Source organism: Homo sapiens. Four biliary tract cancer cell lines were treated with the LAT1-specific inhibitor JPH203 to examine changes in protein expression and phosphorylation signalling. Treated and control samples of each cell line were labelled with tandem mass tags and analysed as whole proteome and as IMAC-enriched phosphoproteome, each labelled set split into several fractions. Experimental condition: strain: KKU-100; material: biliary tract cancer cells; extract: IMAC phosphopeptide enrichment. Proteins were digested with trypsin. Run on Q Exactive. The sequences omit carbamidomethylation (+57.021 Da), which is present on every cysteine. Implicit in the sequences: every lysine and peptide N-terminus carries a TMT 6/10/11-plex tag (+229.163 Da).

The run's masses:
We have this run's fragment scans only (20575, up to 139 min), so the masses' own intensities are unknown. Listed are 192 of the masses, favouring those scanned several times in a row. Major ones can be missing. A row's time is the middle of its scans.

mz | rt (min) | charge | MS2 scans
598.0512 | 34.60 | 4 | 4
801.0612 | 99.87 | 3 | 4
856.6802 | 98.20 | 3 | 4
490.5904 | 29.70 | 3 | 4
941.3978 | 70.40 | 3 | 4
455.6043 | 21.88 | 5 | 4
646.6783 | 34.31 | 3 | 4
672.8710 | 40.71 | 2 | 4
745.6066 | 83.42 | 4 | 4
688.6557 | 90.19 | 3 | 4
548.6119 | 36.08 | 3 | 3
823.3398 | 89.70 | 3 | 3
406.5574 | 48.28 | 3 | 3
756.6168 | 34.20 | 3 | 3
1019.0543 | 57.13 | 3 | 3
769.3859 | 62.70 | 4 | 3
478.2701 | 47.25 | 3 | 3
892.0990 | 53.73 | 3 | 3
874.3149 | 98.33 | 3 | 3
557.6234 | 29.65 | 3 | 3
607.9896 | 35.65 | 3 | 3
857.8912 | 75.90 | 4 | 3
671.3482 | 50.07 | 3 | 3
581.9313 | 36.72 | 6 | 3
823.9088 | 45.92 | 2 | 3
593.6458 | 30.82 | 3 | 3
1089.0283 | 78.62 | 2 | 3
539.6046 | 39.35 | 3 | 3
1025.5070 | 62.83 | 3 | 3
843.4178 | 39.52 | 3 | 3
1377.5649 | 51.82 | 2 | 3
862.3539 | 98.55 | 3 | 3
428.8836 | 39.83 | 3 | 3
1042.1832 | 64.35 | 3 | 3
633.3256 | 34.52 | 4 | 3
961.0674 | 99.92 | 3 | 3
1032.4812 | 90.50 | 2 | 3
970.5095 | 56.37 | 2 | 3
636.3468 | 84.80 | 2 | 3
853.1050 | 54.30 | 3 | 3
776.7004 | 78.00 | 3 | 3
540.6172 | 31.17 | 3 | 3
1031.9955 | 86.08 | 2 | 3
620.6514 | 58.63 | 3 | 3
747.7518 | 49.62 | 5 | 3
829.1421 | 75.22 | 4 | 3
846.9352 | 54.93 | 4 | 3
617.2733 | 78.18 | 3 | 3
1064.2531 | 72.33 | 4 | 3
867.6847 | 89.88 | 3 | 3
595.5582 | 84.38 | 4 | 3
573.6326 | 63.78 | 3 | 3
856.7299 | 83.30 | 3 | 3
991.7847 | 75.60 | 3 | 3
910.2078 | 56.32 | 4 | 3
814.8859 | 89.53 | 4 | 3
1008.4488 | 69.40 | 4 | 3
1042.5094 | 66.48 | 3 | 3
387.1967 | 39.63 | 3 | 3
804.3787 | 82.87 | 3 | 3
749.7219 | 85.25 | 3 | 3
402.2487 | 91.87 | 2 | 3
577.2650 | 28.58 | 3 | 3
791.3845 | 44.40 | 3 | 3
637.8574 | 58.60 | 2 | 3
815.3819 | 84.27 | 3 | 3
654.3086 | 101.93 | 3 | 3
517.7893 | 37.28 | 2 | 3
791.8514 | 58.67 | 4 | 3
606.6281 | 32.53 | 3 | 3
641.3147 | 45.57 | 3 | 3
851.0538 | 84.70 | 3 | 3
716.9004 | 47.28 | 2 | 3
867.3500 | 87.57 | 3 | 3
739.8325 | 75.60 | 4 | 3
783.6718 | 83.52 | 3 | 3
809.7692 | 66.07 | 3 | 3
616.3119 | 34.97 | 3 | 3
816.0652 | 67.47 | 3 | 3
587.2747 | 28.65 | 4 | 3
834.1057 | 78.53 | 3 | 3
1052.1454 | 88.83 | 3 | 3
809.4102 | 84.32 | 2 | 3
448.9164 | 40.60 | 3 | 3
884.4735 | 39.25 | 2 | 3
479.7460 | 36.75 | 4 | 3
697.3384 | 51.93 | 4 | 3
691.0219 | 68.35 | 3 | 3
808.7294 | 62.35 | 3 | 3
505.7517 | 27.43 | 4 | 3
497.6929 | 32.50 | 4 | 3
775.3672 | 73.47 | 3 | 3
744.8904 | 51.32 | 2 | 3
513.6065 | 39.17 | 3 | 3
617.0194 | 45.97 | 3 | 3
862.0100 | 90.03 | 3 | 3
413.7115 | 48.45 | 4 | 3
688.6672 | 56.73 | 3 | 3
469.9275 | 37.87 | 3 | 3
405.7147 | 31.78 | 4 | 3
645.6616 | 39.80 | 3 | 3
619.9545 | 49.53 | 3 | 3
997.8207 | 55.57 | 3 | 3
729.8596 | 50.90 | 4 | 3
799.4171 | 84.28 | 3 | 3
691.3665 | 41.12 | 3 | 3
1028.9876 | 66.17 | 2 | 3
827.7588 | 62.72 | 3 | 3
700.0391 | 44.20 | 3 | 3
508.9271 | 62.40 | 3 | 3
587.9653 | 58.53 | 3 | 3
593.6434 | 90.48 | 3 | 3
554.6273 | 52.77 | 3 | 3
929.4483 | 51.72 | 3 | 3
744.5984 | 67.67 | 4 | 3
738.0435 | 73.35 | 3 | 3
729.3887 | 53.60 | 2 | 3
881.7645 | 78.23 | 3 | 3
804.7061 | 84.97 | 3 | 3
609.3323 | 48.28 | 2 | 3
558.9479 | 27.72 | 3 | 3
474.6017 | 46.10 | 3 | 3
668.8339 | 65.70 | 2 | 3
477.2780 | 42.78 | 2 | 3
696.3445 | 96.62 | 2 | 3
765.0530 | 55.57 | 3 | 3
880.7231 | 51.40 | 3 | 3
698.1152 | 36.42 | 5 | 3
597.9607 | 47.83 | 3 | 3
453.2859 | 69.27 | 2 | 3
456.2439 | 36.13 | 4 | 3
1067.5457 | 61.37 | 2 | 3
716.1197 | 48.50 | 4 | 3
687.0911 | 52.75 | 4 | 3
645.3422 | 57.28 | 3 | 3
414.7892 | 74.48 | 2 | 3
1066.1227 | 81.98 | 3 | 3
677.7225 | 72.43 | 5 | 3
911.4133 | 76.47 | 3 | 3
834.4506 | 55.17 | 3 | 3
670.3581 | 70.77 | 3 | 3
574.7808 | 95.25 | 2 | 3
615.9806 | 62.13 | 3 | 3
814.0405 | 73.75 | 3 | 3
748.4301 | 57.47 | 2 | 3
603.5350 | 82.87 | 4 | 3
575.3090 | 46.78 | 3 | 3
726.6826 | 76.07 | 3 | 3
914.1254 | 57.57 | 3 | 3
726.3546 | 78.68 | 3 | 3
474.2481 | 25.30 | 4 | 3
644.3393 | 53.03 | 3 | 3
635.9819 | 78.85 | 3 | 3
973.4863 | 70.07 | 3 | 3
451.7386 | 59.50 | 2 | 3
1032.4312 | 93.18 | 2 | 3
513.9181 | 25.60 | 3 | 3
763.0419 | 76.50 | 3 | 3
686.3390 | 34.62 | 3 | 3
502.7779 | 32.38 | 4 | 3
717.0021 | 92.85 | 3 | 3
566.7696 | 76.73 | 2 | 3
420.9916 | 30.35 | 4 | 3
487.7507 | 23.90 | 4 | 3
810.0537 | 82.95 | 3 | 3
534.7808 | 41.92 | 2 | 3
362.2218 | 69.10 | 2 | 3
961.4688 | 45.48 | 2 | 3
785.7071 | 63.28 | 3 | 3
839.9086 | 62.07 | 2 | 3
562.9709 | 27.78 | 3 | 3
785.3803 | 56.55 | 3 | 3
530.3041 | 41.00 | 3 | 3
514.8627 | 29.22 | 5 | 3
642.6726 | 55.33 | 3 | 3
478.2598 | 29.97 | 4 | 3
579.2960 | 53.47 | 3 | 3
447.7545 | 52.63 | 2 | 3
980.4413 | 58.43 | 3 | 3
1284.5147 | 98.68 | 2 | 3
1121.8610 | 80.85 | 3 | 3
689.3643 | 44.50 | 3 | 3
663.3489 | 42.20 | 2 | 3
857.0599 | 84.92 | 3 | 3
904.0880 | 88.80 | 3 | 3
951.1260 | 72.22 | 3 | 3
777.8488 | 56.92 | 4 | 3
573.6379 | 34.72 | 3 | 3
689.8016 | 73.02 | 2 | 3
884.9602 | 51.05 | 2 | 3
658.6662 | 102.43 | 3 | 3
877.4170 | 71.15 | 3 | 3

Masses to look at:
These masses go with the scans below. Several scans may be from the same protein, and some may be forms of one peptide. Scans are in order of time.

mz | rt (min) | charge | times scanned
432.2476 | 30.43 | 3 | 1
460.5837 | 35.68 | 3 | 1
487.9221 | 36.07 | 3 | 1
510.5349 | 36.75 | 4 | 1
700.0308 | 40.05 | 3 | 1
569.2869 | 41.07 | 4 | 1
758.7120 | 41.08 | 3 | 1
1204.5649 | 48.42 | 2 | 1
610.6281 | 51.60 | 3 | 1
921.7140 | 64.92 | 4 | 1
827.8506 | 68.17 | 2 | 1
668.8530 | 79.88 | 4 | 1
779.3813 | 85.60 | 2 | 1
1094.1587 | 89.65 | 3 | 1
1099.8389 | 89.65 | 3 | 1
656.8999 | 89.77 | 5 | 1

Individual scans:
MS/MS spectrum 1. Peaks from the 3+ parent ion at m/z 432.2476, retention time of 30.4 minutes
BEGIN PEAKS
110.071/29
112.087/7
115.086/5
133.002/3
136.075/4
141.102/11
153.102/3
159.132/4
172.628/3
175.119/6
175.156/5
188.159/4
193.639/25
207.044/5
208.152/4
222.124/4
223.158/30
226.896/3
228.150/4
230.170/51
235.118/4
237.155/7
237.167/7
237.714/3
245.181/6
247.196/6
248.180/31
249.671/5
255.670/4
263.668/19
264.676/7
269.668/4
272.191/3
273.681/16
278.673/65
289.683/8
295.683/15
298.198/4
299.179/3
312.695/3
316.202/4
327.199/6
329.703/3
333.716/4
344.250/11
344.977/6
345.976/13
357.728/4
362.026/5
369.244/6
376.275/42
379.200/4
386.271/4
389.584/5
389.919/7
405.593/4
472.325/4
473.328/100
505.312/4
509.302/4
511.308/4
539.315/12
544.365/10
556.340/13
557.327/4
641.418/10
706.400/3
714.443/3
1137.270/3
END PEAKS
Call: RST[+79.9663]PAPK
Confidence: high
Could also be: RS[+79.9663]TPAPK [very low]
The peaks do not settle the modification site.
Assignments (first sequence): 376.275 -> y1 +K | 473.328 -> y2 +P | 237.167 -> y2^2 | 544.365 -> y3 +A | 641.418 -> y4 +P | 386.271 -> b1 +R | 193.639 -> b1^2 | 237.155 -> b2^2 +S | 312.695 -> y4-NH3^2 | 228.150 -> b2-H2O^2 | 556.340 -> b3-H3PO4 | 278.673 -> b3-H3PO4^2 | 327.199 -> b4-H3PO4^2 | 112.087 -> immonium R-NH3 | 230.170 -> intact tag

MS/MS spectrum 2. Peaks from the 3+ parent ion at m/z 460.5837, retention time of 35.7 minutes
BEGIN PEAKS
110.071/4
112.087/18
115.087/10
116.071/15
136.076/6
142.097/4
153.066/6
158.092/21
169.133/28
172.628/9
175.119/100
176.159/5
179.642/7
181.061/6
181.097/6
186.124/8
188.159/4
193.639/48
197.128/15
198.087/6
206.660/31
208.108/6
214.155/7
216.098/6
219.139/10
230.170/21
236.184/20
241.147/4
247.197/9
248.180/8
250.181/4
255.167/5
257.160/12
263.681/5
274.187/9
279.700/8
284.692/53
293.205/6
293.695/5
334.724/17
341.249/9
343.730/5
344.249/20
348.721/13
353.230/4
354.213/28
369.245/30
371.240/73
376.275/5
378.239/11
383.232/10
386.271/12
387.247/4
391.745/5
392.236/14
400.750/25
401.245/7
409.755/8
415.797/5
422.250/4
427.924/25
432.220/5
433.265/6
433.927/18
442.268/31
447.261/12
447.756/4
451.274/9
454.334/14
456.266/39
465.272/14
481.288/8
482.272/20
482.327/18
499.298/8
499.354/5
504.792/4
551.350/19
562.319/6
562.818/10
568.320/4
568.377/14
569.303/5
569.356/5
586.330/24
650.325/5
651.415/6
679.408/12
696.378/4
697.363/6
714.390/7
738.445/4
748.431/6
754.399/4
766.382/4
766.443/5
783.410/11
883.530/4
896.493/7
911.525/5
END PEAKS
Call: RIS[+79.9663]QSQPVR
Confidence: very high
Assignments: 175.119 -> y1 +R | 274.187 -> y2 +V | 371.240 -> y3 +P | 186.124 -> y3^2 | 499.298 -> y4 +Q | 586.330 -> y5 +S | 714.390 -> y6 +Q | 386.271 -> b1 +R | 193.639 -> b1^2 | 499.354 -> b2 +I | 250.181 -> b2^2 | 158.092 -> y1-NH3 | 257.160 -> y2-NH3 | 353.230 -> y3-H2O | 354.213 -> y3-NH3 | 481.288 -> y4-H2O | 482.272 -> y4-NH3 | 568.320 -> y5-H2O | 569.303 -> y5-NH3 | 696.378 -> y6-H2O | 697.363 -> y6-NH3 | 783.410 -> y7-H3PO4 | 896.493 -> y8-H3PO4 | 482.327 -> b2-NH3 | 568.377 -> b3-H3PO4 | 284.692 -> b3-H3PO4^2 | 348.721 -> b4-H3PO4^2 | 392.236 -> b5-H3PO4^2 | 432.220 -> b5-H2O^2 | 911.525 -> b6-H3PO4 | 456.266 -> b6-H3PO4^2 | 504.792 -> b7-H3PO4^2 | 427.924 -> parent-H3PO4^3 | 169.133 -> PV-CO internal | 197.128 -> PV internal | 198.087 -> QS-H2O internal | 216.098 -> QS internal | 112.087 -> immonium R-NH3 | 230.170 -> intact tag

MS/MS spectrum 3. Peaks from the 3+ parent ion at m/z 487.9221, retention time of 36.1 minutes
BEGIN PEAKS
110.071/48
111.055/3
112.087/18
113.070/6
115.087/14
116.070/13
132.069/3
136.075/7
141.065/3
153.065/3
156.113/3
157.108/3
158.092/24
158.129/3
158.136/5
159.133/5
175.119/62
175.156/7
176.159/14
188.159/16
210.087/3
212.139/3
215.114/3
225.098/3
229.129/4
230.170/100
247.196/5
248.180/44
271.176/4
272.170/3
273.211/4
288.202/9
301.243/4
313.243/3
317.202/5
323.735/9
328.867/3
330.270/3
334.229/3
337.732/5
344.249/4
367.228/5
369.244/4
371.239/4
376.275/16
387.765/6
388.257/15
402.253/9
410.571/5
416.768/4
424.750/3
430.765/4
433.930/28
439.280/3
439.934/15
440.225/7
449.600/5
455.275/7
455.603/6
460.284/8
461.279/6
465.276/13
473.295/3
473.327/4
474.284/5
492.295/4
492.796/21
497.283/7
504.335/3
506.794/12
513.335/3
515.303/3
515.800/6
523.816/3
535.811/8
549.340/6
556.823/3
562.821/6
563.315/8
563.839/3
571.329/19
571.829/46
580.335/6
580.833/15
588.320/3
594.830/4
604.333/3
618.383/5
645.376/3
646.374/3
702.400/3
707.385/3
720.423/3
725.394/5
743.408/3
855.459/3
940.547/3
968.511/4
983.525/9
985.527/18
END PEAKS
Call: SKEGS[+79.9663]M[+15.9949]LR
Confidence: high
Assignments: 175.119 -> y1 +R | 288.202 -> y2 +L | 317.202 -> b1 +S | 337.732 -> b2^2 +K | 402.253 -> b3^2 +E | 430.765 -> b4^2 +G | 157.108 -> y1-H2O | 158.092 -> y1-NH3 | 271.176 -> y2-NH3 | 371.239 -> y3-CH4SO | 465.276 -> b5-H3PO4^2 | 112.087 -> immonium R-NH3 | 230.170 -> intact tag

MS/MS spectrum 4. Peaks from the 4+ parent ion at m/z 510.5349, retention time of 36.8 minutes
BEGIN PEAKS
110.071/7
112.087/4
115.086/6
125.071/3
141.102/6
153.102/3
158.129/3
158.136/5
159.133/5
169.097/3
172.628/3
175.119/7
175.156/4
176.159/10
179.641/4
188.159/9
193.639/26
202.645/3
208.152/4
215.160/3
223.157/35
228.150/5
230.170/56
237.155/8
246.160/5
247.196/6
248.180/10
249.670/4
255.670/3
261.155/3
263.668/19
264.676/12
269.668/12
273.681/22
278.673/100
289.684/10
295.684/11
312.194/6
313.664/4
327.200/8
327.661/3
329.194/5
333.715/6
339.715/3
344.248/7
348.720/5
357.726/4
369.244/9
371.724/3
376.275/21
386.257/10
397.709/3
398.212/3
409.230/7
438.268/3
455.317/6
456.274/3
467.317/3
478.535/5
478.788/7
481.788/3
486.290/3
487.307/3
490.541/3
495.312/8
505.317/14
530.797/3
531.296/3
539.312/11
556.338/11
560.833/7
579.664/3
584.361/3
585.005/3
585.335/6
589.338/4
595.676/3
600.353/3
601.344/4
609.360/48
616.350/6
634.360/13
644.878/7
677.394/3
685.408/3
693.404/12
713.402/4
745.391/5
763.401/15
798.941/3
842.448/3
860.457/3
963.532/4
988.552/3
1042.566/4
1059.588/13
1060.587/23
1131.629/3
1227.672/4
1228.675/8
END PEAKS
Relative to scan 1, this peptide measures about 744.39 Da heavier. Shared peaks include that scan's b1^2, b2^2 and y1. Shifted by that mass, divided by the ion's charge: that scan's y2^2 to 609.360 (y6^2 here).
Call: RST[+79.9663]PAPKEEEK
Confidence: high
Assignments: 376.275 -> y1 +K | 505.317 -> y2 +E | 634.360 -> y3 +E | 763.401 -> y4 +E | 560.833 -> y5^2 +K | 609.360 -> y6^2 +P | 644.878 -> y7^2 +A | 693.404 -> y8^2 +P | 193.639 -> b1^2 +R | 237.155 -> b2^2 +S | 327.661 -> b3^2 +T[+79.9663] | 487.307 -> y2-H2O | 616.350 -> y3-H2O | 745.391 -> y4-H2O | 600.353 -> y6-H2O^2 | 456.274 -> b2-NH3 | 228.150 -> b2-H2O^2 | 556.338 -> b3-H3PO4 | 278.673 -> b3-H3PO4^2 | 327.200 -> b4-H3PO4^2 | 584.361 -> PKE internal | 713.402 -> PKEE internal | 842.448 -> PKEEE internal | 112.087 -> immonium R-NH3 | 230.170 -> intact tag

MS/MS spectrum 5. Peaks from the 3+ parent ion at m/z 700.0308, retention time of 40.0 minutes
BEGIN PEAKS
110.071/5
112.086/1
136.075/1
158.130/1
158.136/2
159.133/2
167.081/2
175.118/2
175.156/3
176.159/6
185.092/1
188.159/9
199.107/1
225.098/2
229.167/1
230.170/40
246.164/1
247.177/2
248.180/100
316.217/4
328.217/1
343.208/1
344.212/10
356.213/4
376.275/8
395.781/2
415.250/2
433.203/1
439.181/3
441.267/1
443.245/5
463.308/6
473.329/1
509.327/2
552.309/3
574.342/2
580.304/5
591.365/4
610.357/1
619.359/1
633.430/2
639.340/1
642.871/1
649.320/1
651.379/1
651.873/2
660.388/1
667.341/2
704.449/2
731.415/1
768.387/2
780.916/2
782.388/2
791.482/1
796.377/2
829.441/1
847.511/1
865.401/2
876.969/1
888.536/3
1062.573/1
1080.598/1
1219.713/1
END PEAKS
Call: NPPENSDS[+79.9663]GTGKK
Confidence: very low
Could also be: NPPENSDSGT[+79.9663]GKK [very low]
The peaks do not settle the modification site.
Assignments (first sequence): 376.275 -> y1 +K | 395.781 -> y3^2 +GK | 344.212 -> b1 +N | 441.267 -> b2 +P | 509.327 -> y6-H3PO4^2 | 1219.713 -> y8-H3PO4 | 610.357 -> y8-H3PO4^2 | 316.217 -> a1 | 230.170 -> intact tag

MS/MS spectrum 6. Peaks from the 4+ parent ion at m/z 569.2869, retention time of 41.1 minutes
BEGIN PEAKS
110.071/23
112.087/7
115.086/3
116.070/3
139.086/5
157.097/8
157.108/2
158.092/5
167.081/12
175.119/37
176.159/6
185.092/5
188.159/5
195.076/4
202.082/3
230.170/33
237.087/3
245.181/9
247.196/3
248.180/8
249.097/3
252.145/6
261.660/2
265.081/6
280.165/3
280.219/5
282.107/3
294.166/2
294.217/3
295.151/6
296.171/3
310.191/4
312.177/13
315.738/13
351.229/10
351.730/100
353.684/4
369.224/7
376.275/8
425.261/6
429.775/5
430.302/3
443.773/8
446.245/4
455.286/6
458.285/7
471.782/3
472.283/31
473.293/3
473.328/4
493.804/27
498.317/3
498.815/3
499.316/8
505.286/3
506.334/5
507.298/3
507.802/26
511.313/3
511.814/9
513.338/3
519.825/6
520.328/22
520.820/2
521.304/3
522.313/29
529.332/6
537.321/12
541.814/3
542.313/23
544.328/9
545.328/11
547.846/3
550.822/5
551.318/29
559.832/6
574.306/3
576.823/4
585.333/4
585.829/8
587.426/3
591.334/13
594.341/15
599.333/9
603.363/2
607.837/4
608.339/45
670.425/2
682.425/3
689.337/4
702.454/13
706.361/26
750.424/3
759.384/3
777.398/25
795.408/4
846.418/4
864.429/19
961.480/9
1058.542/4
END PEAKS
Call: KDPSGASNPSADS[+79.9663]PLHR
Confidence: very high
Assignments: 175.119 -> y1 +R | 312.177 -> y2 +H | 425.261 -> y3 +L | 522.313 -> y4 +P | 261.660 -> y4^2 | 587.426 -> b1 +K | 294.217 -> b1^2 | 702.454 -> b2 +D | 351.730 -> b2^2 | 443.773 -> b4^2 +PS | 472.283 -> b5^2 +G | 507.802 -> b6^2 +A | 551.318 -> b7^2 +S | 608.339 -> b8^2 +N | 157.108 -> y1-H2O | 158.092 -> y1-NH3 | 294.166 -> y2-H2O | 295.151 -> y2-NH3 | 505.286 -> y4-NH3 | 591.334 -> y5-H3PO4 | 296.171 -> y5-H3PO4^2 | 706.361 -> y6-H3PO4 | 353.684 -> y6-H3PO4^2 | 777.398 -> y7-H3PO4 | 864.429 -> y8-H3PO4 | 961.480 -> y9-H3PO4 | 542.313 -> b7-H2O^2 | 599.333 -> b8-H2O^2 | 157.097 -> PS-CO internal | 167.081 -> PS-H2O internal | 185.092 -> PS internal | 202.082 -> SN internal | 110.071 -> immonium H | 112.087 -> immonium R-NH3 | 230.170 -> intact tag

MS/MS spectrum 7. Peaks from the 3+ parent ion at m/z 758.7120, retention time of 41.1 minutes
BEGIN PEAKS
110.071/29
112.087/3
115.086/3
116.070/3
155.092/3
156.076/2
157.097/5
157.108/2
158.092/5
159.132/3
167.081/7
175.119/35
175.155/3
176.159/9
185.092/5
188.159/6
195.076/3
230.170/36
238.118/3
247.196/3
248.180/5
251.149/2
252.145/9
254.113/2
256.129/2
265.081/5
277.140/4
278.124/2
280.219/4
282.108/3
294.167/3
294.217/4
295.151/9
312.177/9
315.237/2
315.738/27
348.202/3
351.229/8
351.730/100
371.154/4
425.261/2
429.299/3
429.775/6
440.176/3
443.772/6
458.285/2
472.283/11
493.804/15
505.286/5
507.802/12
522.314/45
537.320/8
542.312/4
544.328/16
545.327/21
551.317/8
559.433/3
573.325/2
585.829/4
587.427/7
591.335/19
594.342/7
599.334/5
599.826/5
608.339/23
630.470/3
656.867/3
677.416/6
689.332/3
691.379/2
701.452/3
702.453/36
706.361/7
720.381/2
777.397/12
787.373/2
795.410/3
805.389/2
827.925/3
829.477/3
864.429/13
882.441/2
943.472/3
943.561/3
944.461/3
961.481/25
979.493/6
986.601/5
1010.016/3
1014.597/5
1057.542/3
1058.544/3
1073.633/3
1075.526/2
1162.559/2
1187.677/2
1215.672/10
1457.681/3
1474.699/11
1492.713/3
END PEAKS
Same neutral mass as scan 6, in a different charge state and at about the same time. Recurring here: scan 6's b5^2, b6^2, b7^2, b8^2, y1, y2, y3 and y4.
Call: KDPSGASNPSADS[+79.9663]PLHR
Confidence: very high
Assignments: 175.119 -> y1 +R | 312.177 -> y2 +H | 425.261 -> y3 +L | 522.314 -> y4 +P | 587.427 -> b1 +K | 294.217 -> b1^2 | 702.453 -> b2 +D | 351.730 -> b2^2 | 443.772 -> b4^2 +PS | 943.561 -> b5 +G | 472.283 -> b5^2 | 1014.597 -> b6 +A | 507.802 -> b6^2 | 551.317 -> b7^2 +S | 1215.672 -> b8 +N | 608.339 -> b8^2 | 656.867 -> b9^2 +P | 157.108 -> y1-H2O | 158.092 -> y1-NH3 | 294.167 -> y2-H2O | 295.151 -> y2-NH3 | 505.286 -> y4-NH3 | 591.335 -> y5-H3PO4 | 706.361 -> y6-H3PO4 | 777.397 -> y7-H3PO4 | 864.429 -> y8-H3PO4 | 961.481 -> y9-H3PO4 | 1075.526 -> y10-H3PO4 | 1162.559 -> y11-H3PO4 | 689.332 -> y14-H3PO4^2 | 1474.699 -> y15-H3PO4 | 542.312 -> b7-H2O^2 | 599.334 -> b8-H2O^2 | 599.826 -> b8-NH3^2 | 691.379 -> b10-H2O^2 | 827.925 -> b13-H3PO4^2 | 559.433 -> a1 | 986.601 -> a6 | 1187.677 -> a8 | 157.097 -> PS-CO internal | 167.081 -> PS-H2O internal | 185.092 -> PS internal | 238.118 -> PSA-H2O internal | 251.149 -> LH internal | 256.129 -> PSA internal | 348.202 -> PLH internal | 371.154 -> PSAD internal | 110.071 -> immonium H | 112.087 -> immonium R-NH3 | 230.170 -> intact tag

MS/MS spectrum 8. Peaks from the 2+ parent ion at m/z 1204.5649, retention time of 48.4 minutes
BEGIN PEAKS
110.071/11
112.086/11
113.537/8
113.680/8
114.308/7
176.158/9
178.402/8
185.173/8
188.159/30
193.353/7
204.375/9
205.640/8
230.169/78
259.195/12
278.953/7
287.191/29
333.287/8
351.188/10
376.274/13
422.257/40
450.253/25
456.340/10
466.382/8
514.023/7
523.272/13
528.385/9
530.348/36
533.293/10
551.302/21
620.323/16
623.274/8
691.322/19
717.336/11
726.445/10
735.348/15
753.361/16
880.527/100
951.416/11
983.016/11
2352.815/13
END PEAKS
Call: GYTSDS[+79.9663]EVYTDHGRPGK via the M+1 peak
Confidence: high
Could also be: GYTSDSEVYT[+79.9663]DHGRPGK via the M+1 peak [very low]
The peaks do not settle the modification site.
Assignments (first sequence): 376.274 -> y1 +K | 530.348 -> y3 +PG | 880.527 -> y6 +HGR | 287.191 -> b1 +G | 450.253 -> b2 +Y | 551.302 -> b3 +T | 753.361 -> b5 +SD | 726.445 -> y5-NH3 | 533.293 -> b3-H2O | 620.323 -> b4-H2O | 735.348 -> b5-H2O | 951.416 -> b7-H3PO4 | 259.195 -> a1 | 422.257 -> a2 | 351.188 -> HGR internal | 110.071 -> immonium H | 112.086 -> immonium R-NH3 | 230.169 -> intact tag

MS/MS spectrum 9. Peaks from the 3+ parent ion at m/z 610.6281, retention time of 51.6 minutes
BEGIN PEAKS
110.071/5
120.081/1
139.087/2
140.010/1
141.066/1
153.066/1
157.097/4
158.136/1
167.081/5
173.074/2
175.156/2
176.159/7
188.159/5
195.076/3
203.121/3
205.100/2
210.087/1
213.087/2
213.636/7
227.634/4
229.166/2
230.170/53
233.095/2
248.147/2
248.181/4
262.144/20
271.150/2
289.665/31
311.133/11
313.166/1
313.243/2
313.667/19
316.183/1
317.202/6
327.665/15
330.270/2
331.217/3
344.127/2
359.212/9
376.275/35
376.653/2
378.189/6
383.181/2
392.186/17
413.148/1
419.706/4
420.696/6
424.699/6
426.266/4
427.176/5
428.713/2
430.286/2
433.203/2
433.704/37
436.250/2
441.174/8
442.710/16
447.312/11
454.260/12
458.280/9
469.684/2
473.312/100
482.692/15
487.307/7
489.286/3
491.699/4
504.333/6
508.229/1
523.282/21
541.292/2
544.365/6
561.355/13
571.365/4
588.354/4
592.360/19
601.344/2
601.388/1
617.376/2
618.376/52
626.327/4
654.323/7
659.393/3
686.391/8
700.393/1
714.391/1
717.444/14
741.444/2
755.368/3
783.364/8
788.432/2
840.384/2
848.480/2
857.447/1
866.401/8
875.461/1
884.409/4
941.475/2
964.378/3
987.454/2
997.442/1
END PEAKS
Call: SHS[+79.9663]METMVGGQK
Confidence: very high
Assignments: 376.275 -> y1 +K | 504.333 -> y2 +Q | 561.355 -> y3 +G | 618.376 -> y4 +G | 717.444 -> y5 +V | 848.480 -> y6 +M | 317.202 -> b1 +S | 454.260 -> b2 +H | 227.634 -> b2^2 | 311.133 -> b3^2 +S[+79.9663] | 376.653 -> b4^2 +M | 441.174 -> b5^2 +E | 491.699 -> b6^2 +T | 487.307 -> y2-NH3 | 601.344 -> y4-NH3 | 436.250 -> b2-H2O | 523.282 -> b3-H3PO4 | 262.144 -> b3-H3PO4^2 | 654.323 -> b4-H3PO4 | 327.665 -> b4-H3PO4^2 | 783.364 -> b5-H3PO4 | 392.186 -> b5-H3PO4^2 | 884.409 -> b6-H3PO4 | 964.378 -> b6-H2O | 442.710 -> b6-H3PO4^2 | 482.692 -> b6-H2O^2 | 508.229 -> b7-H3PO4^2 | 426.266 -> a2 | 157.097 -> VG internal | 205.100 -> TM-CO internal | 233.095 -> TM internal | 110.071 -> immonium H | 230.170 -> intact tag

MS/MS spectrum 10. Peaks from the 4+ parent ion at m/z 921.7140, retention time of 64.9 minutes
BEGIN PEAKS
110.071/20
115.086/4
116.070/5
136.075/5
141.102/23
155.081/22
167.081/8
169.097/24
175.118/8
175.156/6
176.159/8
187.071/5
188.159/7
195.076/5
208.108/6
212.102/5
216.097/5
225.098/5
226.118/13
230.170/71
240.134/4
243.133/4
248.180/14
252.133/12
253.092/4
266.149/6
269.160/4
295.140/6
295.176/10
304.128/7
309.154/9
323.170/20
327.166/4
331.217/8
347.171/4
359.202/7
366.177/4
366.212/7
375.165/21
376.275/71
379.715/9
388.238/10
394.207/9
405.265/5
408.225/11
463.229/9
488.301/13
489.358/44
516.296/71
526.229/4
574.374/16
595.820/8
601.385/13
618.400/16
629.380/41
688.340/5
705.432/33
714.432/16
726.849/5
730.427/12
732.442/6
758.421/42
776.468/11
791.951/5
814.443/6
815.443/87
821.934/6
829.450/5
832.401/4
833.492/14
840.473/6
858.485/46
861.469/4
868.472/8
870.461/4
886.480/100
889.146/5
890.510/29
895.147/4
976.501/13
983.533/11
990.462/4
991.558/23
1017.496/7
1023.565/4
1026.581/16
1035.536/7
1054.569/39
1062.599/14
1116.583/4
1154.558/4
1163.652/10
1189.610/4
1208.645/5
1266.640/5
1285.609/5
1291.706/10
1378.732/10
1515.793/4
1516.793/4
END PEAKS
Call: TGQLEGAPAPGPAAS[+79.9663]PQTLDHSGATATGGASELK
Confidence: high
Assignments: 376.275 -> y1 +K | 489.358 -> y2 +L | 618.400 -> y3 +E | 705.432 -> y4 +S | 776.468 -> y5 +A | 833.492 -> y6 +G | 890.510 -> y7 +G | 991.558 -> y8 +T | 1062.599 -> y9 +A | 1163.652 -> y10 +T | 1291.706 -> y12 +GA | 1378.732 -> y13 +S | 1515.793 -> y14 +H | 1035.536 -> y19^2 | 1154.558 -> y21^2 +AS[+79.9663] | 331.217 -> b1 +T | 388.238 -> b2 +G | 516.296 -> b3 +Q | 629.380 -> b4 +L | 758.421 -> b5 +E | 815.443 -> b6 +G | 886.480 -> b7 +A | 983.533 -> b8 +P | 1054.569 -> b9 +A | 1208.645 -> b11 +PG | 1189.610 -> y23-H3PO4^2 | 1266.640 -> y25-H3PO4^2 | 868.472 -> b7-H2O | 1516.793 -> b15-H3PO4 | 488.301 -> a3 | 601.385 -> a4 | 730.427 -> a5 | 858.485 -> a7 | 1026.581 -> a9 | 141.102 -> AP-CO internal | 155.081 -> PG internal | 169.097 -> AP internal | 187.071 -> EG internal | 216.097 -> SGA internal | 225.098 -> HS internal | 226.118 -> PQ internal | 240.134 -> APA internal | 243.133 -> LE internal | 252.133 -> PGP internal | 253.092 -> DH internal | 266.149 -> PAP internal | 309.154 -> PQT-H2O internal | 323.170 -> PAPG internal | 327.166 -> PQT internal | 366.177 -> LDH internal | 394.207 -> PGPAA internal | 110.071 -> immonium H | 230.170 -> intact tag

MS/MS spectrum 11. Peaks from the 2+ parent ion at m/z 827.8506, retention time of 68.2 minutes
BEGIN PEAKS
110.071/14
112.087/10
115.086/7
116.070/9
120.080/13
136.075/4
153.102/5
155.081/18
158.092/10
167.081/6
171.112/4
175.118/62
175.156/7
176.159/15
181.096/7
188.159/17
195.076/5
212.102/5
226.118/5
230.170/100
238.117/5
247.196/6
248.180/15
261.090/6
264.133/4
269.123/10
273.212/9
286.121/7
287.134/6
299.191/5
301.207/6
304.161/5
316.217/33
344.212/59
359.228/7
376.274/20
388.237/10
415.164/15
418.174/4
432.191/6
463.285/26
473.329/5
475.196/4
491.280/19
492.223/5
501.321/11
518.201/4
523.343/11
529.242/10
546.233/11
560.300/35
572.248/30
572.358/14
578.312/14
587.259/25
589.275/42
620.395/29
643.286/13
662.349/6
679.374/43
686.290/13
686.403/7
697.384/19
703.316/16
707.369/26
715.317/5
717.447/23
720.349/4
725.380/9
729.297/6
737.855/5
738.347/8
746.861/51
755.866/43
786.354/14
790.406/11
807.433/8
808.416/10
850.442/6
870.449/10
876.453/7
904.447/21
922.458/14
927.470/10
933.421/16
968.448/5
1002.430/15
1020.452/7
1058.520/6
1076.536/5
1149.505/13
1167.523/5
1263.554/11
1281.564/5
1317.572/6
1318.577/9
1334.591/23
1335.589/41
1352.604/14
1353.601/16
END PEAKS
Call: NFS[+79.9663]FM[+15.9949]NPGMER
Confidence: very high
Assignments: 175.118 -> y1 +R | 304.161 -> y2 +E | 492.223 -> y4 +GM | 589.275 -> y5 +P | 703.316 -> y6 +N | 344.212 -> b1 +N | 491.280 -> b2 +F | 158.092 -> y1-NH3 | 287.134 -> y2-NH3 | 418.174 -> y3-NH3 | 475.196 -> y4-NH3 | 572.248 -> y5-NH3 | 686.290 -> y6-NH3 | 786.354 -> y7-CH4SO | 933.421 -> y8-CH4SO | 560.300 -> b3-H3PO4 | 707.369 -> b4-H3PO4 | 968.448 -> b6-H3PO4 | 1002.430 -> b6-CH4SO | 316.217 -> a1 | 463.285 -> a2 | 269.123 -> NPG internal | 286.121 -> PGM internal | 415.164 -> PGME internal | 112.087 -> immonium R-NH3 | 120.080 -> immonium F | 230.170 -> intact tag

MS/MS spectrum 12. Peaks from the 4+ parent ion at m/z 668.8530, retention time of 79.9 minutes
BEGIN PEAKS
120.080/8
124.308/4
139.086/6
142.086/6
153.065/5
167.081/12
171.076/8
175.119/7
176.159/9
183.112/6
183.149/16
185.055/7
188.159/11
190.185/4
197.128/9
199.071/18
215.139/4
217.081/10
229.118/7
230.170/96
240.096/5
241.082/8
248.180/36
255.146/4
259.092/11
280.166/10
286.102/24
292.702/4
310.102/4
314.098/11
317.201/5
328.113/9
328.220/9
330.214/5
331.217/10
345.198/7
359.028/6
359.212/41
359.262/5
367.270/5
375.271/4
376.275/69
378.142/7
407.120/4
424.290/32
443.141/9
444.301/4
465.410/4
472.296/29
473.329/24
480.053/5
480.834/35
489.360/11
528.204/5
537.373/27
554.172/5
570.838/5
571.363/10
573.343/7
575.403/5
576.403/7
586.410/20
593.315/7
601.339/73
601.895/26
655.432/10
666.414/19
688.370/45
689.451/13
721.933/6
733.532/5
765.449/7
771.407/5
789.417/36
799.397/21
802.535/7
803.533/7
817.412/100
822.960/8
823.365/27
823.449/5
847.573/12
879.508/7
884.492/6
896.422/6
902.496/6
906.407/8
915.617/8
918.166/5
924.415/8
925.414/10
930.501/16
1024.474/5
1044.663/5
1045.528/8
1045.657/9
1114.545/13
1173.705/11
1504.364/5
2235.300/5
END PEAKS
Call: EIESEIDS[+79.9663]EEELINKK
Confidence: very high
Assignments: 376.275 -> y1 +K | 733.532 -> y2 +K | 367.270 -> y2^2 | 847.573 -> y3 +N | 424.290 -> y3^2 | 480.834 -> y4^2 +I | 537.373 -> y5^2 +L | 601.895 -> y6^2 +E | 666.414 -> y7^2 +E | 359.212 -> b1 +E | 472.296 -> b2 +I | 601.339 -> b3 +E | 688.370 -> b4 +S | 817.412 -> b5 +E | 930.501 -> b6 +I | 1045.528 -> b7 +D | 721.933 -> y8-H2O^2 | 765.449 -> y9-H3PO4^2 | 822.960 -> y10-H3PO4^2 | 879.508 -> y11-H3PO4^2 | 799.397 -> b5-H2O | 1114.545 -> b8-H3PO4 | 331.217 -> a1 | 444.301 -> a2 | 573.343 -> a3 | 789.417 -> a5 | 902.496 -> a6 | 199.071 -> ES-H2O internal | 217.081 -> ES internal | 229.118 -> ID internal | 241.082 -> EE-H2O internal | 259.092 -> EE internal | 230.170 -> intact tag

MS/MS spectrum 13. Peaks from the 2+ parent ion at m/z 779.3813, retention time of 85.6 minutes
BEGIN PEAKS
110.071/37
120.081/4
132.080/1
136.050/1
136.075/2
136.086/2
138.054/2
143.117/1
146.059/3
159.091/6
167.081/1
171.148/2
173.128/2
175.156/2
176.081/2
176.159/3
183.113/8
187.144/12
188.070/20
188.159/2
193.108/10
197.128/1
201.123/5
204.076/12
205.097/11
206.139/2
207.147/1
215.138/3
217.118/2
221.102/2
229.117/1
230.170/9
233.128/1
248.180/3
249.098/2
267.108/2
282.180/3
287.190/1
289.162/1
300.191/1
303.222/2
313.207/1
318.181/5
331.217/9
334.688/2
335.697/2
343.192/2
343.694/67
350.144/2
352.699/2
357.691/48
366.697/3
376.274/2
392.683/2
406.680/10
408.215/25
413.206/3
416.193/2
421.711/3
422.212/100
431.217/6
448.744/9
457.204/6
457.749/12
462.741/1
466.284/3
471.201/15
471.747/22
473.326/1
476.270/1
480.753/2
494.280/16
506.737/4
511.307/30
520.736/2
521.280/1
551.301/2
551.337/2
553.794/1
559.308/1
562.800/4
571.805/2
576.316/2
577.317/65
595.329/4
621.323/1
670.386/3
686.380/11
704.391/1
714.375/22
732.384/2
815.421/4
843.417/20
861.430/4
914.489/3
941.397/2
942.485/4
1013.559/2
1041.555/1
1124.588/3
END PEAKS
Call: TYT[+79.9663]HEVVTLW
Confidence: very high
Assignments: 205.097 -> y1 +W | 318.181 -> y2 +L | 331.217 -> b1 +T | 494.280 -> b2 +Y | 941.397 -> b5 +T[+79.9663]HE | 471.201 -> b5^2 | 520.736 -> b6^2 +V | 476.270 -> b2-H2O | 577.317 -> b3-H3PO4 | 714.375 -> b4-H3PO4 | 843.417 -> b5-H3PO4 | 422.212 -> b5-H3PO4^2 | 942.485 -> b6-H3PO4 | 471.747 -> b6-H3PO4^2 | 1041.555 -> b7-H3PO4 | 521.280 -> b7-H3PO4^2 | 571.805 -> b8-H3PO4^2 | 303.222 -> a1 | 466.284 -> a2 | 173.128 -> VT-CO internal | 183.113 -> VT-H2O internal | 187.144 -> TL-CO internal | 197.128 -> TL-H2O internal | 201.123 -> VT internal | 215.138 -> TL internal | 229.117 -> EV internal | 249.098 -> HE-H2O internal | 267.108 -> HE internal | 282.180 -> VVT-H2O internal | 300.191 -> VVT internal | 110.071 -> immonium H | 136.075 -> immonium Y | 159.091 -> immonium W | 230.170 -> intact tag

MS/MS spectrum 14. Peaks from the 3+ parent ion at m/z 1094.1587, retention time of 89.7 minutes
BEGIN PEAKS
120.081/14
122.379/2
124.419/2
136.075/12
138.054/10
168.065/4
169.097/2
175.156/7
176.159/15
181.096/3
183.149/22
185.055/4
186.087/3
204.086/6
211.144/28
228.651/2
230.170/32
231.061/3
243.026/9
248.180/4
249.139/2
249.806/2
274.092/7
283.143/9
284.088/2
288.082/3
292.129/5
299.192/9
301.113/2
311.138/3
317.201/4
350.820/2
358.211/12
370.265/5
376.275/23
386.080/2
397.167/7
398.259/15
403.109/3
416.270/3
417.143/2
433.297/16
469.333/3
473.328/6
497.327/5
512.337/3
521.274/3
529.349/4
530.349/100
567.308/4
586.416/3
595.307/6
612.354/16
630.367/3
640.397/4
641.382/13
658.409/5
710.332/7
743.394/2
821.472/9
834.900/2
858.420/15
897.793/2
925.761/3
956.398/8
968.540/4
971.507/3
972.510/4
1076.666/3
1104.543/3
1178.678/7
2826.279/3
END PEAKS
Call: S[+79.9663]VVDMDLDDTDDGDDNAPLFYQPGK
Confidence: very high
Assignments: 376.275 -> y1 +K | 433.297 -> y2 +G | 530.349 -> y3 +P | 658.409 -> y4 +Q | 821.472 -> y5 +Y | 968.540 -> y6 +F | 1178.678 -> y8 +PL | 397.167 -> b1 +S[+79.9663] | 595.307 -> b3 +VV | 710.332 -> b4 +D | 956.398 -> b6 +MD | 416.270 -> y2-NH3 | 512.337 -> y3-H2O | 640.397 -> y4-H2O | 641.382 -> y4-NH3 | 398.259 -> b2-H3PO4 | 497.327 -> b3-H3PO4 | 612.354 -> b4-H3PO4 | 743.394 -> b5-H3PO4 | 858.420 -> b6-H3PO4 | 971.507 -> b7-H3PO4 | 567.308 -> a3 | 169.097 -> AP internal | 183.149 -> PL-CO internal | 186.087 -> NA internal | 211.144 -> PL internal | 231.061 -> DD internal | 283.143 -> FY-CO internal | 288.082 -> DDG internal | 292.129 -> YQ internal | 301.113 -> DNA internal | 311.138 -> FY internal | 358.211 -> PLF internal | 403.109 -> DDGD internal | 521.274 -> PLFY internal | 120.081 -> immonium F | 136.075 -> immonium Y | 230.170 -> intact tag

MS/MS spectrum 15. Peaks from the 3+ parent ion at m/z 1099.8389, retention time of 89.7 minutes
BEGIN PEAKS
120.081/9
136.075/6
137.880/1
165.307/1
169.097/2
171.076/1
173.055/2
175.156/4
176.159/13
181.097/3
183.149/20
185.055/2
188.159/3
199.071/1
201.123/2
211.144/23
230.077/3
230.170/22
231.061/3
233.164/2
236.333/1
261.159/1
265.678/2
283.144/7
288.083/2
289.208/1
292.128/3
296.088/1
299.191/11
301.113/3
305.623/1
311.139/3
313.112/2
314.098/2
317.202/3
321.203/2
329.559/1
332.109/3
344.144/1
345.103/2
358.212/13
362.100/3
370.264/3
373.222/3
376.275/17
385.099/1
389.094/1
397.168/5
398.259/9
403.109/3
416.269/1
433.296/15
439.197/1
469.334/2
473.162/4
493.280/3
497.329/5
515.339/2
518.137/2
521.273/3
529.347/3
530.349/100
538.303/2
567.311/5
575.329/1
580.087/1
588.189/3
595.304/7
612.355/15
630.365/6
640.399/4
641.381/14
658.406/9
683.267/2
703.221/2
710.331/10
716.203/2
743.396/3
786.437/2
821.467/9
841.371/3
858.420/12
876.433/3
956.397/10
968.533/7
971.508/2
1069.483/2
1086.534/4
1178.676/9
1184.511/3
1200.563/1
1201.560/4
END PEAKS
Call: S[+79.9663]VVDM[+15.9949]DLDDTDDGDDNAPLFYQPGK via the M+1 peak
Confidence: high
Assignments: 376.275 -> y1 +K | 433.296 -> y2 +G | 530.349 -> y3 +P | 265.678 -> y3^2 | 658.406 -> y4 +Q | 821.467 -> y5 +Y | 968.533 -> y6 +F | 1178.676 -> y8 +PL | 397.168 -> b1 +S[+79.9663] | 595.304 -> b3 +VV | 710.331 -> b4 +D | 416.269 -> y2-NH3 | 640.399 -> y4-H2O | 641.381 -> y4-NH3 | 398.259 -> b2-H3PO4 | 497.329 -> b3-H3PO4 | 612.355 -> b4-H3PO4 | 567.311 -> a3 | 169.097 -> AP internal | 173.055 -> DG internal | 183.149 -> PL-CO internal | 211.144 -> PL internal | 230.077 -> DN internal | 231.061 -> DD internal | 233.164 -> LF-CO internal | 261.159 -> LF internal | 283.144 -> FY-CO internal | 288.083 -> DDG internal | 292.128 -> YQ internal | 301.113 -> DNA internal | 311.139 -> FY internal | 314.098 -> DDT-H2O internal | 332.109 -> DDT internal | 344.144 -> DLD internal | 345.103 -> DDN internal | 358.212 -> PLF internal | 403.109 -> DDGD internal | 439.197 -> FYQ internal | 521.273 -> PLFY internal | 120.081 -> immonium F | 136.075 -> immonium Y | 230.170 -> intact tag

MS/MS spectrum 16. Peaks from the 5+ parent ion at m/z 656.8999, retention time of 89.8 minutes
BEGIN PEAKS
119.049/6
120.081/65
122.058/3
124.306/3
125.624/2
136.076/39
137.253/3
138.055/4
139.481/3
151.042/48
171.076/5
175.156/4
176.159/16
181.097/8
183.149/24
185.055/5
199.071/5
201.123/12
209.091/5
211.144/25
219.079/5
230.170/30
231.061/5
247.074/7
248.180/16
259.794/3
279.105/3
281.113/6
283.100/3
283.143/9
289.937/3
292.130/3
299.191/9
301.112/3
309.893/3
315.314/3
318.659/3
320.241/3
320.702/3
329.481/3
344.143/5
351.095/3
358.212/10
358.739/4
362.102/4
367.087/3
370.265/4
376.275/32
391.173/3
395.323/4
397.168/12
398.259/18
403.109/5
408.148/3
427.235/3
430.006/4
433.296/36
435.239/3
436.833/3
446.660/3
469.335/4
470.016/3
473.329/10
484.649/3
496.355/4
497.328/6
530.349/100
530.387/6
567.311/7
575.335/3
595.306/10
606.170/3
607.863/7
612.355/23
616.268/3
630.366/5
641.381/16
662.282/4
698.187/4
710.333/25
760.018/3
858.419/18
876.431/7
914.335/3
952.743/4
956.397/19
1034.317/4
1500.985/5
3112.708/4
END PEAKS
The same neutral mass as scan 14, in a different charge state and at about the same time. The peaks in common include that scan's b1, b3, b4, b6, y1, y2 and y3.
Call: S[+79.9663]VVDMDLDDTDDGDDNAPLFYQPGK
Confidence: high
Assignments: 376.275 -> y1 +K | 433.296 -> y2 +G | 530.349 -> y3 +P | 397.168 -> b1 +S[+79.9663] | 595.306 -> b3 +VV | 710.333 -> b4 +D | 956.397 -> b6 +MD | 641.381 -> y4-NH3 | 398.259 -> b2-H3PO4 | 497.328 -> b3-H3PO4 | 612.355 -> b4-H3PO4 | 858.419 -> b6-H3PO4 | 567.311 -> a3 | 183.149 -> PL-CO internal | 211.144 -> PL internal | 219.079 -> DM-CO internal | 231.061 -> DD internal | 247.074 -> DM internal | 292.130 -> YQ internal | 301.112 -> DNA internal | 344.143 -> DLD internal | 358.212 -> PLF internal | 362.102 -> DMD internal | 403.109 -> DDGD internal | 120.081 -> immonium F | 136.076 -> immonium Y | 230.170 -> intact tag

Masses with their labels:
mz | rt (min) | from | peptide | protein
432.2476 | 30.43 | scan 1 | RST[+79.9663]PAPK (site uncertain) | UBR5
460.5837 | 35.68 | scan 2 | RIS[+79.9663]QSQPVR | UBR5
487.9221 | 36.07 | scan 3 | SKEGS[+79.9663]M[+15.9949]LR | GBF1
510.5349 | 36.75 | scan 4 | RST[+79.9663]PAPKEEEK | UBR5
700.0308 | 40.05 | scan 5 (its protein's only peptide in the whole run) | NPPENSDS[+79.9663]GTGKK (only a guess) | EIF5, if the peptide is right (rests on one peptide)
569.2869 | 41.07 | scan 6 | KDPSGASNPSADS[+79.9663]PLHR | FOXA1
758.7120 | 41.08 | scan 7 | KDPSGASNPSADS[+79.9663]PLHR | FOXA1
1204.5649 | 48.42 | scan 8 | GYTSDS[+79.9663]EVYTDHGRPGK via the M+1 peak (site uncertain) | GBF1
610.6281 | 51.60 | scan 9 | SHS[+79.9663]METMVGGQK | RAP1GAP2
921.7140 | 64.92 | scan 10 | TGQLEGAPAPGPAAS[+79.9663]PQTLDHSGATATGGASELK | FOXA1
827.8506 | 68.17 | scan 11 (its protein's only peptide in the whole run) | NFS[+79.9663]FM[+15.9949]NPGMER | PRKCQ (rests on one peptide)
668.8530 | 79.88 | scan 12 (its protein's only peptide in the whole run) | EIESEIDS[+79.9663]EEELINKK | MCM6 (rests on one peptide)
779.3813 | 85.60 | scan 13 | TYT[+79.9663]HEVVTLW | CDK2 (or a close relative)
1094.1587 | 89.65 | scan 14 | S[+79.9663]VVDMDLDDTDDGDDNAPLFYQPGK | UBR5
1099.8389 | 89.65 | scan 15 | S[+79.9663]VVDM[+15.9949]DLDDTDDGDDNAPLFYQPGK via the M+1 peak | UBR5
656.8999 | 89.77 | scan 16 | S[+79.9663]VVDMDLDDTDDGDDNAPLFYQPGK | UBR5

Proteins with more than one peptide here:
- Scans 1, 2, 4, 14, 15 and 16: 4 peptides of E3 ubiquitin-protein ligase UBR5 (UBR5, O95071). These scans cover residues 635-645, 1547-1555 and 2486-2510 of its 2799 residues.
- Scans 3 and 8: 2 peptides of Golgi-specific brefeldin A-resistance guanine nucleotide exchange factor 1 (GBF1, Q92538). These scans cover residues 1316-1332 and 1454-1461 of its 1860 residues.
- Scans 6, 7 and 10: 2 peptides of Hepatocyte nuclear factor 3-alpha (FOXA1, P55317). These scans cover residues 295-311 and 317-350 of its 472 residues.